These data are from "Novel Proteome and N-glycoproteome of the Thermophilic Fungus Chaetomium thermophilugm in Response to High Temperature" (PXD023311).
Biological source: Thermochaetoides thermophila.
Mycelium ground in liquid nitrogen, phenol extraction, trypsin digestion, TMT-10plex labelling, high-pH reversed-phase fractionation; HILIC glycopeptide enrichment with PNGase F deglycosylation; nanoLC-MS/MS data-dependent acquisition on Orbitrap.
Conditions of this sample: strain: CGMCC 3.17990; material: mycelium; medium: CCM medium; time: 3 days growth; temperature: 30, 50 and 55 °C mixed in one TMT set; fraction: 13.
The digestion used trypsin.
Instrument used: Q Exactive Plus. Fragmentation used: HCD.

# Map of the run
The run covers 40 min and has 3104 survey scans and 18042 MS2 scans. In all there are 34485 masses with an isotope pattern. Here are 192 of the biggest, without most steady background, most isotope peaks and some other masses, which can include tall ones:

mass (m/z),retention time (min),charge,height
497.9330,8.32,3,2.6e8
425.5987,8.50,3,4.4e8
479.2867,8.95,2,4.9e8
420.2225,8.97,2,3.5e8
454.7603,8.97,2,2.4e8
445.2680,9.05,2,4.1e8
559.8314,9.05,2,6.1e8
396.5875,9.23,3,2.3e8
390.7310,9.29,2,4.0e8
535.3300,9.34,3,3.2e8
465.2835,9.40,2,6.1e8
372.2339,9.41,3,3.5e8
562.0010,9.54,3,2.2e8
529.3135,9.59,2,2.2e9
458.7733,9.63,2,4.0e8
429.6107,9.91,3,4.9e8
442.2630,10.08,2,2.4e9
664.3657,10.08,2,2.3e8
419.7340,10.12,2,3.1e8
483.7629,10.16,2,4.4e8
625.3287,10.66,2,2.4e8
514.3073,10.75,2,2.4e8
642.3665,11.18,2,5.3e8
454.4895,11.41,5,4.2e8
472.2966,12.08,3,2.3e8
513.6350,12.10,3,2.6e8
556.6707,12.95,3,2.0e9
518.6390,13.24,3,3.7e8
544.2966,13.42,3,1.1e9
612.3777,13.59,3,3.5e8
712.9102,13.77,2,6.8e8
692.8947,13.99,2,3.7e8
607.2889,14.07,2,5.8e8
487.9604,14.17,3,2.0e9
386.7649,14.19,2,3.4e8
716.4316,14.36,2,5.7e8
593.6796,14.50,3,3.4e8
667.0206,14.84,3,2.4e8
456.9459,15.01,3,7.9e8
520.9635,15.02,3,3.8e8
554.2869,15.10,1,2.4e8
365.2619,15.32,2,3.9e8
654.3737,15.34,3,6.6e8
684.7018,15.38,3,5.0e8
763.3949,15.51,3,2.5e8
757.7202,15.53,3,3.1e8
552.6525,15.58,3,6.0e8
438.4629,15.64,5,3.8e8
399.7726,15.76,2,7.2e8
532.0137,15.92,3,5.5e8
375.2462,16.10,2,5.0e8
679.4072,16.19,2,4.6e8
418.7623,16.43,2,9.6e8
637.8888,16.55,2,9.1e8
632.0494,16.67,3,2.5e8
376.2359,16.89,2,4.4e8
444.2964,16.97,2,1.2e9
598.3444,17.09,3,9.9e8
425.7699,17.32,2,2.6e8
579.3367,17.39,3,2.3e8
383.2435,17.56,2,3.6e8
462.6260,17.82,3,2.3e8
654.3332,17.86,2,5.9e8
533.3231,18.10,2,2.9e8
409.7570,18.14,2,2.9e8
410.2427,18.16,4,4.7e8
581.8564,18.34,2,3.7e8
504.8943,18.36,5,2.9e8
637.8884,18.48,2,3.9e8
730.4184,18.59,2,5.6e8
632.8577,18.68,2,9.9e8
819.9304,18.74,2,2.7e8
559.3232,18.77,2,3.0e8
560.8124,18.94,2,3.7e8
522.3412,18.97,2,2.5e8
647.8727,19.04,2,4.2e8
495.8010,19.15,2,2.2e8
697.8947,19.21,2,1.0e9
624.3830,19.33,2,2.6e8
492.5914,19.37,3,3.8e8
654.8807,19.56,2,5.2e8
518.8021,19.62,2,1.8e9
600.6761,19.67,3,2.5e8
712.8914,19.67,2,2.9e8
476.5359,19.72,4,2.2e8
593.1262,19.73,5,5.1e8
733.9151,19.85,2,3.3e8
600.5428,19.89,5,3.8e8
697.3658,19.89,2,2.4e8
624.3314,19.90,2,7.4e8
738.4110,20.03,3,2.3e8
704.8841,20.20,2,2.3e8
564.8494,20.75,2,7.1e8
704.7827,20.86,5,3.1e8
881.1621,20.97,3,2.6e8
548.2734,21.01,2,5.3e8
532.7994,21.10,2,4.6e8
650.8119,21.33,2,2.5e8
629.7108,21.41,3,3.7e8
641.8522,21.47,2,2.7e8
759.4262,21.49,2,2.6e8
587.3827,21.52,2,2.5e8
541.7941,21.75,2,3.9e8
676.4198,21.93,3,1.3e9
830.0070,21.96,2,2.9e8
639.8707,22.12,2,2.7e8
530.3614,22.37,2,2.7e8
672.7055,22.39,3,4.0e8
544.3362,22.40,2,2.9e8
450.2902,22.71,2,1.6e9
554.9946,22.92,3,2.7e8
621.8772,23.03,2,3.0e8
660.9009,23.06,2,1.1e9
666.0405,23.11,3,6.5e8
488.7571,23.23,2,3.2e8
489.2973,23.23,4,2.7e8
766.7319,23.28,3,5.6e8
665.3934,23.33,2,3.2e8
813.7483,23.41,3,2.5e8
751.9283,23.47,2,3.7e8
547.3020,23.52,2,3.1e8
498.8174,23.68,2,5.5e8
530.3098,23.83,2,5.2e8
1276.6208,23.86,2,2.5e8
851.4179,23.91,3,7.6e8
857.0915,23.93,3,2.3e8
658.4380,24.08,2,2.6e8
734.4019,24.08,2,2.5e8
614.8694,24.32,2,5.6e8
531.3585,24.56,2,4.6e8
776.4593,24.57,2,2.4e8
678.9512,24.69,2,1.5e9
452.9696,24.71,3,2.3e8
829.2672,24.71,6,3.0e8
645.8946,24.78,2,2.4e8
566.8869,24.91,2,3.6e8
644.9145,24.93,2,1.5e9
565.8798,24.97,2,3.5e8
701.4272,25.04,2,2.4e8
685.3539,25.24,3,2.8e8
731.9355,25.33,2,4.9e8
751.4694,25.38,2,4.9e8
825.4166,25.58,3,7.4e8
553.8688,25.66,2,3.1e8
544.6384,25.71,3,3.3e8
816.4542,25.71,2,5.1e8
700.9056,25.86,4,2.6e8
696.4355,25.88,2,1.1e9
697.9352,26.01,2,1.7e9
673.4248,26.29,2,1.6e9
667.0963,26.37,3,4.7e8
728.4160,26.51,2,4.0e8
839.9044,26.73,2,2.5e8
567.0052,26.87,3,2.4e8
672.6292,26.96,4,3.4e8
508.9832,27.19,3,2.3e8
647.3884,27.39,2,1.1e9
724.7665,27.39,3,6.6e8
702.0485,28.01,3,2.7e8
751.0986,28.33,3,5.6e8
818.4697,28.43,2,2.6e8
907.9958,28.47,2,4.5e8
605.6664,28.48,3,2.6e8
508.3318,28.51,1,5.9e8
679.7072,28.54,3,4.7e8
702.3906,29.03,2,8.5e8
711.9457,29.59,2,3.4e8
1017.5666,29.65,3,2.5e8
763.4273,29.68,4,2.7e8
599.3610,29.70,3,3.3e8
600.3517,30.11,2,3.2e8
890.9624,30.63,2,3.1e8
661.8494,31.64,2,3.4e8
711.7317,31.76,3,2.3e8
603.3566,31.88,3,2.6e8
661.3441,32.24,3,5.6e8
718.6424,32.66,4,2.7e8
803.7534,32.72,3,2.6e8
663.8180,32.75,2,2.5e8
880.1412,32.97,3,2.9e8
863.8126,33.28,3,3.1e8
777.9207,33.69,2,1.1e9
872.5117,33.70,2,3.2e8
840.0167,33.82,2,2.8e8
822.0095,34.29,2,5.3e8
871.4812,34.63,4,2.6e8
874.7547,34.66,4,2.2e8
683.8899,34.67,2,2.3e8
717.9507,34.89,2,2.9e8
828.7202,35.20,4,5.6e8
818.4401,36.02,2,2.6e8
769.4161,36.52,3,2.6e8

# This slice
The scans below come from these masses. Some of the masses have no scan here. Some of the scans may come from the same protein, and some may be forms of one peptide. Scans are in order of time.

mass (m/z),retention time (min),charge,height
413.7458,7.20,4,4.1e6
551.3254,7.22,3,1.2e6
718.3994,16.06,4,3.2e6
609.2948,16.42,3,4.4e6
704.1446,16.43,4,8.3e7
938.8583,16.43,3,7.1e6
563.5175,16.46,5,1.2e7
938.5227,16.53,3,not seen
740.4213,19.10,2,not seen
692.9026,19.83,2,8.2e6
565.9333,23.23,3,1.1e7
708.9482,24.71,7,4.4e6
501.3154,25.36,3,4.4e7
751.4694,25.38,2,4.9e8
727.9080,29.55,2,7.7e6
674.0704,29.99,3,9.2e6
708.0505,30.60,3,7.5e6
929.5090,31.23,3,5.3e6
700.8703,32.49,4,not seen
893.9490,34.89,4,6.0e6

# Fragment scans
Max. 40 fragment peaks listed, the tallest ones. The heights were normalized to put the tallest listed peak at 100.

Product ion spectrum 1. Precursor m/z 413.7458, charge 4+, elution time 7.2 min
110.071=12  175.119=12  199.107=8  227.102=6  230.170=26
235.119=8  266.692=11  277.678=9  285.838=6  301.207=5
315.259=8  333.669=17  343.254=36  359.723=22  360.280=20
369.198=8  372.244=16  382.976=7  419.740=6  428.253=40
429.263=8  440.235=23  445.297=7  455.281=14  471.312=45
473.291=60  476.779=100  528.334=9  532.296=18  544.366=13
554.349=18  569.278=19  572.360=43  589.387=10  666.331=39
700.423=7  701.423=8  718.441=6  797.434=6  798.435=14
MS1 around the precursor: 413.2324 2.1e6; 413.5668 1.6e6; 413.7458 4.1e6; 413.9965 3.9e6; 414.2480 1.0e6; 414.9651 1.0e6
Fragment assignments: y1 +R 175.119, y2^2 +K(tmt) 266.692, y4 +GE 718.441, y4^2 359.723, y5^2 +H 428.253, y5^3 285.838, y6^2 +P 476.779, b1 +(tmt)-L 343.254, b2 +Q 471.312, b3 +T 572.360, b4 +Q 700.423, y5-NH3^2 419.740, y7-NH3^2 532.296, b3-H2O 554.349, a1 315.259, a3 544.366, internal-PH 235.119, H immonium 110.071, whole tag 230.170
Call: (tmt)-LQTQPHGEK(tmt)R, very high, 99%
Protein: Carrier protein (Ymc1)-like protein (CTHT_0016270, G0S278, Chaetomium thermophilum)
Probable co-eluting peptide: (tmt)-AATVPEAHGR/3 at m/z 413.23, with y3 369.198, b2 372.244, y4 440.235, b3 473.291, y5 569.278, y6 666.331

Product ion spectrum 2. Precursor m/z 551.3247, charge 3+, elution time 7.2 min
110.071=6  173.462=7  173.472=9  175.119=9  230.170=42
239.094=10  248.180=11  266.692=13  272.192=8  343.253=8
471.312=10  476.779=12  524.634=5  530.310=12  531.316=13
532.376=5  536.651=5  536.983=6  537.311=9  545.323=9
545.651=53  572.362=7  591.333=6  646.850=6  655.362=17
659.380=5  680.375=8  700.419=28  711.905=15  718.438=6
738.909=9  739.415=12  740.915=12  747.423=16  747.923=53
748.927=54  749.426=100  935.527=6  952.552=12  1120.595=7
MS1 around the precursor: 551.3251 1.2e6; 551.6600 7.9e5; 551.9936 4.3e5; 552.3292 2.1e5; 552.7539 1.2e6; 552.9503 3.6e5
Same neutral mass as scan 1, in a different charge state and at about the same time. Shared peaks include scan 1's b1, b2, b3, b4, y1, y2^2, y4 and y6^2.
Fragment assignments: y1 +R 175.119, y2 +K(tmt) 532.376, y2^2 266.692, y4 +GE 718.438, y6 +PH 952.552, y6^2 476.779, y8^2 +TQ 591.333, y9^2 +Q 655.362, b1 +(tmt)-L 343.253, b2 +Q 471.312, b3 +T 572.362, b4 +Q 700.419, b8 1120.595, y6-NH3 935.527, y9-NH3^2 646.850, precursor-H2O^3 545.323, precursor-NH3^3 545.651, H immonium 110.071, whole tag 230.170
Call: (tmt)-LQTQPHGEK(tmt)R, very high, 99%
Protein: Carrier protein (Ymc1)-like protein (CTHT_0016270, G0S278, Chaetomium thermophilum)

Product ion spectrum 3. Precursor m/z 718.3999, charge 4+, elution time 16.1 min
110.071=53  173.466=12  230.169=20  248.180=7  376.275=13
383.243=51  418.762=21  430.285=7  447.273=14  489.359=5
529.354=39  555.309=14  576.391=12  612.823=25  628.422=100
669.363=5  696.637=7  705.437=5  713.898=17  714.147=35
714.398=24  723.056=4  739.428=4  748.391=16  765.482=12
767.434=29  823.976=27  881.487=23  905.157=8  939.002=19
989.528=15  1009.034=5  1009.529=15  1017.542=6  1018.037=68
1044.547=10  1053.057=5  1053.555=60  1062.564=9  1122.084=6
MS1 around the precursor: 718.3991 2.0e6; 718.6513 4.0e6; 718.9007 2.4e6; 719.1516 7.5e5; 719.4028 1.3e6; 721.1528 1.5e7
Fragment assignments: y1 +K(tmt) 376.275, y2 +L 489.359, y3 +S 576.391, y4 +E 705.437, y7 +GNE(cam) 1062.564, y10^2 +GK(tmt)G 767.434, y11^2 +L 823.976, y12^2 +D 881.487, y13^2 +D 939.002, y14^2 +T 989.528, y15^2 +G 1018.037, y16^2 +A 1053.555, y17^2 +H 1122.084, y17^3 748.391, b2 +(tmt)-TV 430.285, b3 +V 529.354, b4 +V 628.422, b5 +H 765.482, b5^2 383.243, b6^2 +A 418.762, b7^2 +G 447.273, b9^2 +TD 555.309, b10^2 +D 612.823, b11^2 +L 669.363, y7-H2O 1044.547, y15-H2O^2 1009.034, y15-NH3^2 1009.529, precursor-H2O^4 713.898, precursor-NH3^4 714.147, H immonium 110.071, whole tag 230.169, precursor-NH3^4 M+1 714.398
Call: (tmt)-TVVVHAGTDDLGK(tmt)GGNE(cam)ESLK(tmt), low, 60%; else (tmt)-TVVVHAGTDDLGK(tmt)GGNEE(cam)SLK(tmt), very low, 5%
The doubt is over which residue is modified.
Protein: Superoxide dismutase [Cu-Zn] (CTHT_0013440, G0S1F8, Chaetomium thermophilum), if the peptide is right

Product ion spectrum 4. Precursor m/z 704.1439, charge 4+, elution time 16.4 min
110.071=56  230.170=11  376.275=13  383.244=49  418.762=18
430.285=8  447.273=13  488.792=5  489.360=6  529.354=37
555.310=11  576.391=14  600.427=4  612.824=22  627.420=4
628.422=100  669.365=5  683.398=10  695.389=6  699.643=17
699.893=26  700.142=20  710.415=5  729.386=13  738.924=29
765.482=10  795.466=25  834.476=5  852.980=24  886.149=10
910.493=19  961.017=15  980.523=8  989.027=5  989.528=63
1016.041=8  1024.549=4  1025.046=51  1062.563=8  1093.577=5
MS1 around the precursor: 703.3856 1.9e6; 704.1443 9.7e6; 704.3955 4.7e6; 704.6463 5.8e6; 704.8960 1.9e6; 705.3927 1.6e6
Fragment assignments: y1 +K(tmt) 376.275, y2 +L 489.360, y3 +S 576.391, y5 +EE 834.476, y8 +GGN 1062.563, y9^2 +K(tmt) 710.415, y10^2 +G 738.924, y11^2 +L 795.466, y12^2 +D 852.980, y13^2 +D 910.493, y14^2 +T 961.017, y15^2 +G 989.528, y16^2 +A 1025.046, y17^2 +H 1093.577, y17^3 729.386, b2 +(tmt)-TV 430.285, b3 +V 529.354, b4 +V 628.422, b5 +H 765.482, b5^2 383.244, b6^2 +A 418.762, b7^2 +G 447.273, b9^2 +TD 555.310, b10^2 +D 612.824, b11^2 +L 669.365, y15-H2O^2 980.523, y16-H2O^2 1016.041, b8-H2O^2 488.792, a4 600.427, precursor-H2O^4 699.643, precursor-NH3^4 699.893, H immonium 110.071, whole tag 230.170, precursor-NH3^4 M+1 700.142
Call: (tmt)-TVVVHAGTDDLGK(tmt)GGNEESLK(tmt), very high, 99%
Protein: Superoxide dismutase [Cu-Zn] (CTHT_0013440, G0S1F8, Chaetomium thermophilum)

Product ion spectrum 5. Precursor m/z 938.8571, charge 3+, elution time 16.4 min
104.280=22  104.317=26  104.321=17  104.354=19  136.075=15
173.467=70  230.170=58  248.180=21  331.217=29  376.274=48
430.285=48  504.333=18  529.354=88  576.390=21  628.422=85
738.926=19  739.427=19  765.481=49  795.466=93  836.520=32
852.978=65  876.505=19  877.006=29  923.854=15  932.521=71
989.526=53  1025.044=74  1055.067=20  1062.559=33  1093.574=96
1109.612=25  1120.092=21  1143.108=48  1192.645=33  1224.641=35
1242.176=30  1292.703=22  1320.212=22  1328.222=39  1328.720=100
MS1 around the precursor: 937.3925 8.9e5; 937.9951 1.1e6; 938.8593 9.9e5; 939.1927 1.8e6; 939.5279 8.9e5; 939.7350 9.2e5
Fragment assignments: y1 +K(tmt) 376.274, y3 +SL 576.390, y8 1062.559, y10^2 +GK(tmt) 738.926, y11^2 +L 795.466, y12^2 +D 852.978, y15^2 +GTD 989.526, y16^2 +A 1025.044, y17^2 +H 1093.574, y18^2 +V 1143.108, y19^2 +V 1192.645, y20^2 +V 1242.176, b1 +(tmt)-T 331.217, b2 +V 430.285, b3 +V 529.354, b4 +V 628.422, b5 +H 765.481, b6 +A 836.520, b9 +GTD 1109.612, b10 +D 1224.641, b13^2 +LGK(tmt) 876.505, b17^2 1055.067, precursor-H2O^3 932.521, whole tag 230.170, y10^2 M+1 739.427, b13^2 M+1 877.006
Call: (tmt)-TVVVHAGTDDLGK(tmt)GGNEESLK(tmt) with an M+1 precursor, very high, 99%
Protein: Superoxide dismutase [Cu-Zn] (CTHT_0013440, G0S1F8, Chaetomium thermophilum)

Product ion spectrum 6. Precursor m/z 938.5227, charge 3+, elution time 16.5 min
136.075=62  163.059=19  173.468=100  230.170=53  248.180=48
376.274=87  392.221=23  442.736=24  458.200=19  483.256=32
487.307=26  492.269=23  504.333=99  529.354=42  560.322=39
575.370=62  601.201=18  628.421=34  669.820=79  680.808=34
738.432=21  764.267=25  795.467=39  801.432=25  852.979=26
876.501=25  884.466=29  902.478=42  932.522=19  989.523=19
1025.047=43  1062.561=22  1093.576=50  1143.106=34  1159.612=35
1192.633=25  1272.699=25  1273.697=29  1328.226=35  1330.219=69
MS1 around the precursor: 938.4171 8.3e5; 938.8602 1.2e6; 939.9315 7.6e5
The same neutral mass as scan 4, in a different charge state and at about the same time. Recurring here: that scan's b4, y1, y8, y11^2, y12^2, y15^2, y16^2 and y17^2.
Fragment assignments: y1 +K(tmt) 376.274, y8 1062.561, y11^2 +LGK(tmt) 795.467, y12^2 +D 852.979, y15^2 +GTD 989.523, y16^2 +A 1025.047, y17^2 +H 1093.576, y18^2 +V 1143.106, y19^2 +V 1192.633, b3 +(tmt)-TVV 529.354, b4 +V 628.421, b13^2 876.501, precursor-H2O^3 932.522, whole tag 230.170
Call: (tmt)-TVVVHAGTDDLGK(tmt)GGNEESLK(tmt), high, 90%
Protein: Superoxide dismutase [Cu-Zn] (CTHT_0013440, G0S1F8, Chaetomium thermophilum)

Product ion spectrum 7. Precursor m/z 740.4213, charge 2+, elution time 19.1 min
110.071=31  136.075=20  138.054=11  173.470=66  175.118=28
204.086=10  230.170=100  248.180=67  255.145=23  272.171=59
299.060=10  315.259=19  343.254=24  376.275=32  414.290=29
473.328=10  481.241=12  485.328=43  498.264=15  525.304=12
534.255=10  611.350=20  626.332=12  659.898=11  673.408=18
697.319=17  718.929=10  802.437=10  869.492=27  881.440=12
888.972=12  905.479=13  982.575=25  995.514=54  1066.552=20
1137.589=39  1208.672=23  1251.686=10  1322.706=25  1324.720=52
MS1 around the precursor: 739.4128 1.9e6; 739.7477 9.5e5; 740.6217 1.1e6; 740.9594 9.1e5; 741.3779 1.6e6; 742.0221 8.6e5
Fragment assignments: y1 +R 175.118, y2 +P 272.171, y4 +PE 498.264, y5 +I 611.350, y9 995.514, y10 +A 1066.552, y11 +A 1137.589, b1 +(tmt)-L 343.254, b2 +A 414.290, b3 +A 485.328, b7 869.492, b8 +I 982.575, b10 +PE 1208.672, y2-NH3 255.145, y4-NH3 481.241, y8-NH3 881.440, a1 315.259, whole tag 230.170
Call: (tmt)-LAAPGTEIPEPR, very high, 99%
Protein: WD40 repeat-containing protein (CTHT_0004520, G0RXW4, Chaetomium thermophilum)

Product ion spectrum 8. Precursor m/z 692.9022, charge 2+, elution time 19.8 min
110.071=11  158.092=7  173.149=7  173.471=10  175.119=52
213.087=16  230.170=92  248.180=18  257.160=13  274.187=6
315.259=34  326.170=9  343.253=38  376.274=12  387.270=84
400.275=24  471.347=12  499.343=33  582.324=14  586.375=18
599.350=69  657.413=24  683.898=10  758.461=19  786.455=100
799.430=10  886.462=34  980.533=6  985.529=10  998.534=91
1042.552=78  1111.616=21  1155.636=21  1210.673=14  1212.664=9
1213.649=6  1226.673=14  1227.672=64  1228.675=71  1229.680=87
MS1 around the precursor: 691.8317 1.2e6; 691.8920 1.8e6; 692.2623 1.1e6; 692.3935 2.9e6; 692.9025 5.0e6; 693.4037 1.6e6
Fragment assignments: y1 +R 175.119, y2 +V 274.187, y3 +I 387.270, y5 +PD 599.350, y7 +AE 799.430, y8 +S 886.462, y9 +V 985.529, y10 +G 1042.552, b1 +(tmt)-I 343.253, b2 +G 400.275, b3 +V 499.343, b4 +S 586.375, b5 +A 657.413, b6 +E 786.455, b8 +PD 998.534, b9 +I 1111.616, y1-NH3 158.092, y2-NH3 257.160, y5-NH3 582.324, a1 315.259, a3 471.347, a6 758.461, precursor-H2O^2 683.898, internal-PD 213.087, internal-PDI 326.170, whole tag 230.170
Call: (tmt)-IGVSAEPDIVR, very high, 99%
Protein: PPM-type phosphatase domain-containing protein (CTHT_0006930, G0RYJ6, Chaetomium thermophilum)

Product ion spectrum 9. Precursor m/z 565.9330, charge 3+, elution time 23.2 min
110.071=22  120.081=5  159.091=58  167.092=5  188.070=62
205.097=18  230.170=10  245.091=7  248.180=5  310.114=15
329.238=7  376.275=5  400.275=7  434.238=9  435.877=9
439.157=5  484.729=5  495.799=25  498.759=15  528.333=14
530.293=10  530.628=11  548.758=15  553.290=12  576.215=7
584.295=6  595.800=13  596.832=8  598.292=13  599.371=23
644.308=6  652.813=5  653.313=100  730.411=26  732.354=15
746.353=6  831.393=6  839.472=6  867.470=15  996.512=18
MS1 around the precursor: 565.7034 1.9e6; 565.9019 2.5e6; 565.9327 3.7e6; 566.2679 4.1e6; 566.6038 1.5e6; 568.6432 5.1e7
Fragment assignments: y1 +W 205.097, b1 +(tmt)-V 329.238, b2 +A 400.275, b3 +Q 528.333, b4 +A 599.371, b5 +M 730.411, b6 +H 867.470, b6^2 434.238, b7 +E 996.512, b7^2 498.759, b9^2 +HG 595.800, b10^2 +D 653.313, b11^2 +W 746.353, b10-H2O^2 644.308, a6 839.472, internal-HGD 310.114, internal-EHGD 439.157, H immonium 110.071, W immonium 159.091, whole tag 230.170
Call: (tmt)-VAQAMHEHGDWW, very high, 99%
Protein: Glutamate dehydrogenase (CTHT_0027970, G0S7F6, Chaetomium thermophilum)

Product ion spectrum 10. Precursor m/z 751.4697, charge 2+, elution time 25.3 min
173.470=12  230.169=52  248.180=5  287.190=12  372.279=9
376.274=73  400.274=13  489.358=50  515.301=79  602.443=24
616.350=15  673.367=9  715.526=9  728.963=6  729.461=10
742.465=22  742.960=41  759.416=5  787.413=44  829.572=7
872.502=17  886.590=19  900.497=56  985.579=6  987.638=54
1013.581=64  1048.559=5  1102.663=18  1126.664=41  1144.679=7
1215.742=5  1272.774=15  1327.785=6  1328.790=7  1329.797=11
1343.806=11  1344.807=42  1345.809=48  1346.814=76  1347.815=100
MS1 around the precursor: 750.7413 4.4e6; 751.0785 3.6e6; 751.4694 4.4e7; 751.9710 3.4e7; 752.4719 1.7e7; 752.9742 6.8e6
Fragment assignments: y1 +K(tmt) 376.274, y2 +I 489.358, y3 +I 602.443, y4 +L 715.526, y5 +N 829.572, y6 +G 886.590, y7 +T 987.638, y8 +D 1102.663, y9 +L 1215.742, b1 +(tmt)-G 287.190, b2 +L 400.274, b3 +D 515.301, b4 +T 616.350, b5 +G 673.367, b6 +N 787.413, b7 +L 900.497, b8 +I 1013.581, b9 +I 1126.664, a2 372.279, a6 759.416, a7 872.502, a8 985.579, precursor-H2O^2 742.465, precursor-NH3^2 742.960, whole tag 230.169
Call: (tmt)-GLDTGNLIIK(tmt), very high, 99%
Protein: Large ribosomal subunit protein uL22 (CTHT_0067970, G0SGY1, Chaetomium thermophilum)

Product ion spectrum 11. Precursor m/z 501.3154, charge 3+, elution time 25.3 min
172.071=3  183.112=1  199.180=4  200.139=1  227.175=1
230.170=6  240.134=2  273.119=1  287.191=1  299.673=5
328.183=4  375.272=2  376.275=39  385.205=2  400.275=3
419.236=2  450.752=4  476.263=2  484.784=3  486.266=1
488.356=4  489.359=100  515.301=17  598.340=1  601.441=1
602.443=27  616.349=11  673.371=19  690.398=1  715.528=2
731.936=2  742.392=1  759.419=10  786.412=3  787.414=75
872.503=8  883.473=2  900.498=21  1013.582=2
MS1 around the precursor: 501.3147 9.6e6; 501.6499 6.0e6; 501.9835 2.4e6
Same neutral mass as scan 10, at another charge and at about the same time. The peaks in common include that scan's b5, b6, b7, b8, y1, y2, y3 and y4.
Fragment assignments: y1 +K(tmt) 376.275, y2 +I 489.359, y3 +I 602.443, y4 +L 715.528, b1 +(tmt)-G 287.191, b2 +L 400.275, b3 +D 515.301, b4 +T 616.349, b5 +G 673.371, b6 +N 787.414, b7 +L 900.498, b8 +I 1013.582, b4-H2O 598.340, b7-NH3 883.473, a6 759.419, a7 872.503, internal-GN 172.071, internal-LI-CO 199.180, internal-LI 227.175, internal-TGN 273.119, whole tag 230.170
Call: (tmt)-GLDTGNLIIK(tmt), very high, 99%
Protein: Large ribosomal subunit protein uL22 (CTHT_0067970, G0SGY1, Chaetomium thermophilum)

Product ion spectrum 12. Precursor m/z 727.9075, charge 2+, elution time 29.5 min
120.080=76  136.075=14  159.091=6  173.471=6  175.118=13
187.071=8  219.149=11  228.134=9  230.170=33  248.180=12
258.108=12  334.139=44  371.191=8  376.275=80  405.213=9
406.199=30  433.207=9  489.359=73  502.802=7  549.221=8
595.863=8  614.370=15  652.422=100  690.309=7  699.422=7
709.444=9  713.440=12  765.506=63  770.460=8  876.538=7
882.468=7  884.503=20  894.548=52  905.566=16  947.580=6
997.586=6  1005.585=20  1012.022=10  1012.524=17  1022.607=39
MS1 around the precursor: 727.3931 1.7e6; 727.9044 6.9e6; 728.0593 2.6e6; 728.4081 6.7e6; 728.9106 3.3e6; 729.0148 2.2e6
Fragment assignments: y1 +K(tmt) 376.275, y2 +L 489.359, y3 +Y 652.422, y4 +L 765.506, y5 +E 894.548, y6 +Q 1022.607, b2 +AD 187.071, b3 +F 334.139, b4 +V 433.207, b6 +QE 690.309, y5-H2O 876.538, y6-NH3 1005.585, y6-H2O^2 502.802, a4 405.213, internal-VQ 228.134, internal-QE 258.108, internal-QEL 371.191, internal-ELY 406.199, F immonium 120.080, Y immonium 136.075, whole tag 230.170
Call: ADFVQELYLK(tmt), very high, 99%
Protein: Putative carbohydrate binding protein (CTHT_0054770, G0SBU0, Chaetomium thermophilum)

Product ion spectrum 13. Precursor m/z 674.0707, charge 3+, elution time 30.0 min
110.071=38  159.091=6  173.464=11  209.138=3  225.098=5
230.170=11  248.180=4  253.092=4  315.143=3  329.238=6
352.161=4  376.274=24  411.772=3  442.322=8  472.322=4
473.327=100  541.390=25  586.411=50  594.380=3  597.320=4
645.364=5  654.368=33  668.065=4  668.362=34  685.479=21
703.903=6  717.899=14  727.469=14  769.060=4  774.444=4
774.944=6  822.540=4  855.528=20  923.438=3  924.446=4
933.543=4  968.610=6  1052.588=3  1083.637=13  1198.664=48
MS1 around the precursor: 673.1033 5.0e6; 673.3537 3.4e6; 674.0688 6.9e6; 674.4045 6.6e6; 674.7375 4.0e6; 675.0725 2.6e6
Fragment assignments: y1 +K(tmt) 376.274, y2 +P 473.327, y3 +L 586.411, y4 +V 685.479, y5 +H 822.540, y5^2 411.772, y7 +DD 1052.588, b1 +(tmt)-V 329.238, b2 +L 442.322, b3 +V 541.390, b4 +W 727.469, b5 +Q 855.528, b6 +I 968.610, b7 +D 1083.637, b8 +D 1198.664, b9^2 +H 668.362, b10^2 +V 717.899, b11^2 +L 774.444, precursor-H2O^3 668.065, internal-DH-CO 225.098, internal-DH 253.092, internal-WQ 315.143, internal-DHV 352.161, H immonium 110.071, W immonium 159.091, whole tag 230.170, b11^2 M+1 774.944
Call: (tmt)-VLVWQIDDHVLPK(tmt), very high, 99%
Protein: WD40 repeat-containing protein (CTHT_0004520, G0RXW4, Chaetomium thermophilum)

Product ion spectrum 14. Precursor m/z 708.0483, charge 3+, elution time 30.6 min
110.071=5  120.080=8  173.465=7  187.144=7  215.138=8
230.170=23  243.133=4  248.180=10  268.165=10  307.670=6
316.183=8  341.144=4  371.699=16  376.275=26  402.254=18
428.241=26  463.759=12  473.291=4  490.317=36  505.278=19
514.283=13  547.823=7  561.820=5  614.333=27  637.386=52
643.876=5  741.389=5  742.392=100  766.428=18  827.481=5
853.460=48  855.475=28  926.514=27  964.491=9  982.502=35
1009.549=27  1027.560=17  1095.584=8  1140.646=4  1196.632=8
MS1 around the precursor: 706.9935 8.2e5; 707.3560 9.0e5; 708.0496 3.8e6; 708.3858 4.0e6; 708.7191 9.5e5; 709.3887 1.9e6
Fragment assignments: y1 +K(tmt) 376.275, y2 +N 490.317, y3 +F 637.386, y4 +E 766.428, y5 +S 853.460, y6 +E 982.502, y7 +L 1095.584, y8 +T 1196.632, b2 +(tmt)-AT 402.254, b4 +PD 614.333, b5 +Q 742.392, b6 +L 855.475, b7 +A 926.514, b8 +T 1027.560, b9 +L 1140.646, y2-NH3 473.291, y6-H2O 964.491, b8-H2O 1009.549, a6 827.481, internal-TL-CO 187.144, internal-TL 215.138, internal-LE 243.133, internal-PDQ 341.144, F immonium 120.080, whole tag 230.170
Call: (tmt)-ATPDQLATLESEFNK(tmt), very high, 99%
Protein: Putative sequence-specific DNA binding protein (CTHT_0069620, G0SHD3, Chaetomium thermophilum)

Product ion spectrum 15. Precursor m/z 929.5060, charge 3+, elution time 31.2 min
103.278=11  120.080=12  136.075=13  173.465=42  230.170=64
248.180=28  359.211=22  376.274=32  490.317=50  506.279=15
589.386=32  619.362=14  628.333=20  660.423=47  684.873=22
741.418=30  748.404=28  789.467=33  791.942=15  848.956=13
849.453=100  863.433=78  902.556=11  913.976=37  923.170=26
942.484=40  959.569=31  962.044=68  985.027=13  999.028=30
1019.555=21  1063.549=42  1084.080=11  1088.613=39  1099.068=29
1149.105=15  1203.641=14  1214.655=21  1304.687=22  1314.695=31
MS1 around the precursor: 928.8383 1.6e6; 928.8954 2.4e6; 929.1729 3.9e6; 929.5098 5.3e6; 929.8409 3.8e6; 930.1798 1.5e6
Fragment assignments: nothing assigned
Call: unknown

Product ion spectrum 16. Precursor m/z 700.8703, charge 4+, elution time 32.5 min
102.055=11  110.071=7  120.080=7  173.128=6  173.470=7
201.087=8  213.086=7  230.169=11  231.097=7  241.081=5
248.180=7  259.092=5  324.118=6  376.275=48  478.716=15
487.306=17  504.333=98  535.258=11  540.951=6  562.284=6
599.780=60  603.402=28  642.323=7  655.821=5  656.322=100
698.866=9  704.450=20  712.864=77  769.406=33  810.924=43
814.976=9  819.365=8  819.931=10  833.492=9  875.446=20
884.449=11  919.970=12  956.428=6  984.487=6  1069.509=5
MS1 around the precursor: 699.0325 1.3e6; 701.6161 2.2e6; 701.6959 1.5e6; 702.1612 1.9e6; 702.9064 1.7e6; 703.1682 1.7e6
Fragment assignments: y1 +K(tmt) 376.275, y2 +Q 504.333, y3 +V 603.402, y4 +T 704.450, y5 +E 833.492, b3 +(tmt)-MSN 562.284, b5 +PC(cam) 819.365, b6 +H 956.428, b6^2 478.716, b7 +I 1069.509, b7^2 535.258, b8^2 +E 599.780, b9^2 +L 656.322, b10^2 +I 712.864, b11^2 +L 769.406, b12^2 +T 819.931, b13^2 +E 884.449, b14^2 +A 919.970, b15^2 +E 984.487, y2-NH3 487.306, b12-H2O^2 810.924, b13-H2O^2 875.446, internal-EA 201.087, internal-TE-H2O 213.086, internal-TE 231.097, internal-EE-H2O 241.081, internal-EE 259.092, E immonium 102.055, H immonium 110.071, whole tag 230.169
Call: (tmt)-MSNPC(cam)HIELILTEAEETVQK(tmt), very high, 99%
Protein: Large ribosomal subunit protein uL22 (CTHT_0067970, G0SGY1, Chaetomium thermophilum)

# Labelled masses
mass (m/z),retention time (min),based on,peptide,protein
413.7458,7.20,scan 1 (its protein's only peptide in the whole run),(tmt)-LQTQPHGEK(tmt)R,Carrier protein (Ymc1)-like protein (G0S278) (rests on one peptide)
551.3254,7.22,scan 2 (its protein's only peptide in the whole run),(tmt)-LQTQPHGEK(tmt)R,Carrier protein (Ymc1)-like protein (G0S278) (rests on one peptide)
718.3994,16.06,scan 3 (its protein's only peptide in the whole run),(tmt)-TVVVHAGTDDLGK(tmt)GGNE(cam)ESLK(tmt) (uncertain),"Superoxide dismutase [Cu-Zn] (G0S1F8), if the peptide is right (rests on one peptide)"
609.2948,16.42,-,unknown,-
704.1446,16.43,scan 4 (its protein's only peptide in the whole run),(tmt)-TVVVHAGTDDLGK(tmt)GGNEESLK(tmt),Superoxide dismutase [Cu-Zn] (G0S1F8) (rests on one peptide)
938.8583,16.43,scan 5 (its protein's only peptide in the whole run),(tmt)-TVVVHAGTDDLGK(tmt)GGNEESLK(tmt) with an M+1 precursor,Superoxide dismutase [Cu-Zn] (G0S1F8) (rests on one peptide)
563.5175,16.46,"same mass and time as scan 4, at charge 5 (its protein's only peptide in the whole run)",(tmt)-TVVVHAGTDDLGK(tmt)GGNEESLK(tmt),Superoxide dismutase [Cu-Zn] (G0S1F8) (rests on one peptide)
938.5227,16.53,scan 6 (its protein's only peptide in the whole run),(tmt)-TVVVHAGTDDLGK(tmt)GGNEESLK(tmt),Superoxide dismutase [Cu-Zn] (G0S1F8) (rests on one peptide)
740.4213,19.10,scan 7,(tmt)-LAAPGTEIPEPR,WD40 repeat-containing protein (G0RXW4)
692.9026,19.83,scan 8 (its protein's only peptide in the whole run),(tmt)-IGVSAEPDIVR,PPM-type phosphatase domain-containing protein (G0RYJ6) (rests on one peptide)
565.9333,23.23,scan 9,(tmt)-VAQAMHEHGDWW,Glutamate dehydrogenase (G0S7F6)
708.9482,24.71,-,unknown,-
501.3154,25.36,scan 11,(tmt)-GLDTGNLIIK(tmt),Large ribosomal subunit protein uL22 (G0SGY1)
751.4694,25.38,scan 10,(tmt)-GLDTGNLIIK(tmt),Large ribosomal subunit protein uL22 (G0SGY1)
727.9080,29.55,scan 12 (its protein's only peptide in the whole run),ADFVQELYLK(tmt),Putative carbohydrate binding protein (G0SBU0) (rests on one peptide)
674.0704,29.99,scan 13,(tmt)-VLVWQIDDHVLPK(tmt),WD40 repeat-containing protein (G0RXW4)
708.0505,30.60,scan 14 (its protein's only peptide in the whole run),(tmt)-ATPDQLATLESEFNK(tmt),Putative sequence-specific DNA binding protein (G0SHD3) (rests on one peptide)
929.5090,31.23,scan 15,unknown,-
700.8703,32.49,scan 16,(tmt)-MSNPC(cam)HIELILTEAEETVQK(tmt),Large ribosomal subunit protein uL22 (G0SGY1)
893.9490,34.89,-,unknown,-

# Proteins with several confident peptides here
- Scans 7 and 13: 2 peptides of WD40 repeat-containing protein (CTHT_0004520, G0RXW4, Chaetomium thermophilum). These scans cover residues 169-180 and 648-660 of its 708 residues.
- Scans 10, 11 and 16: 2 peptides of Large ribosomal subunit protein uL22 (CTHT_0067970, G0SGY1, Chaetomium thermophilum). These scans cover residues 106-115 and 140-159 of its 187 residues.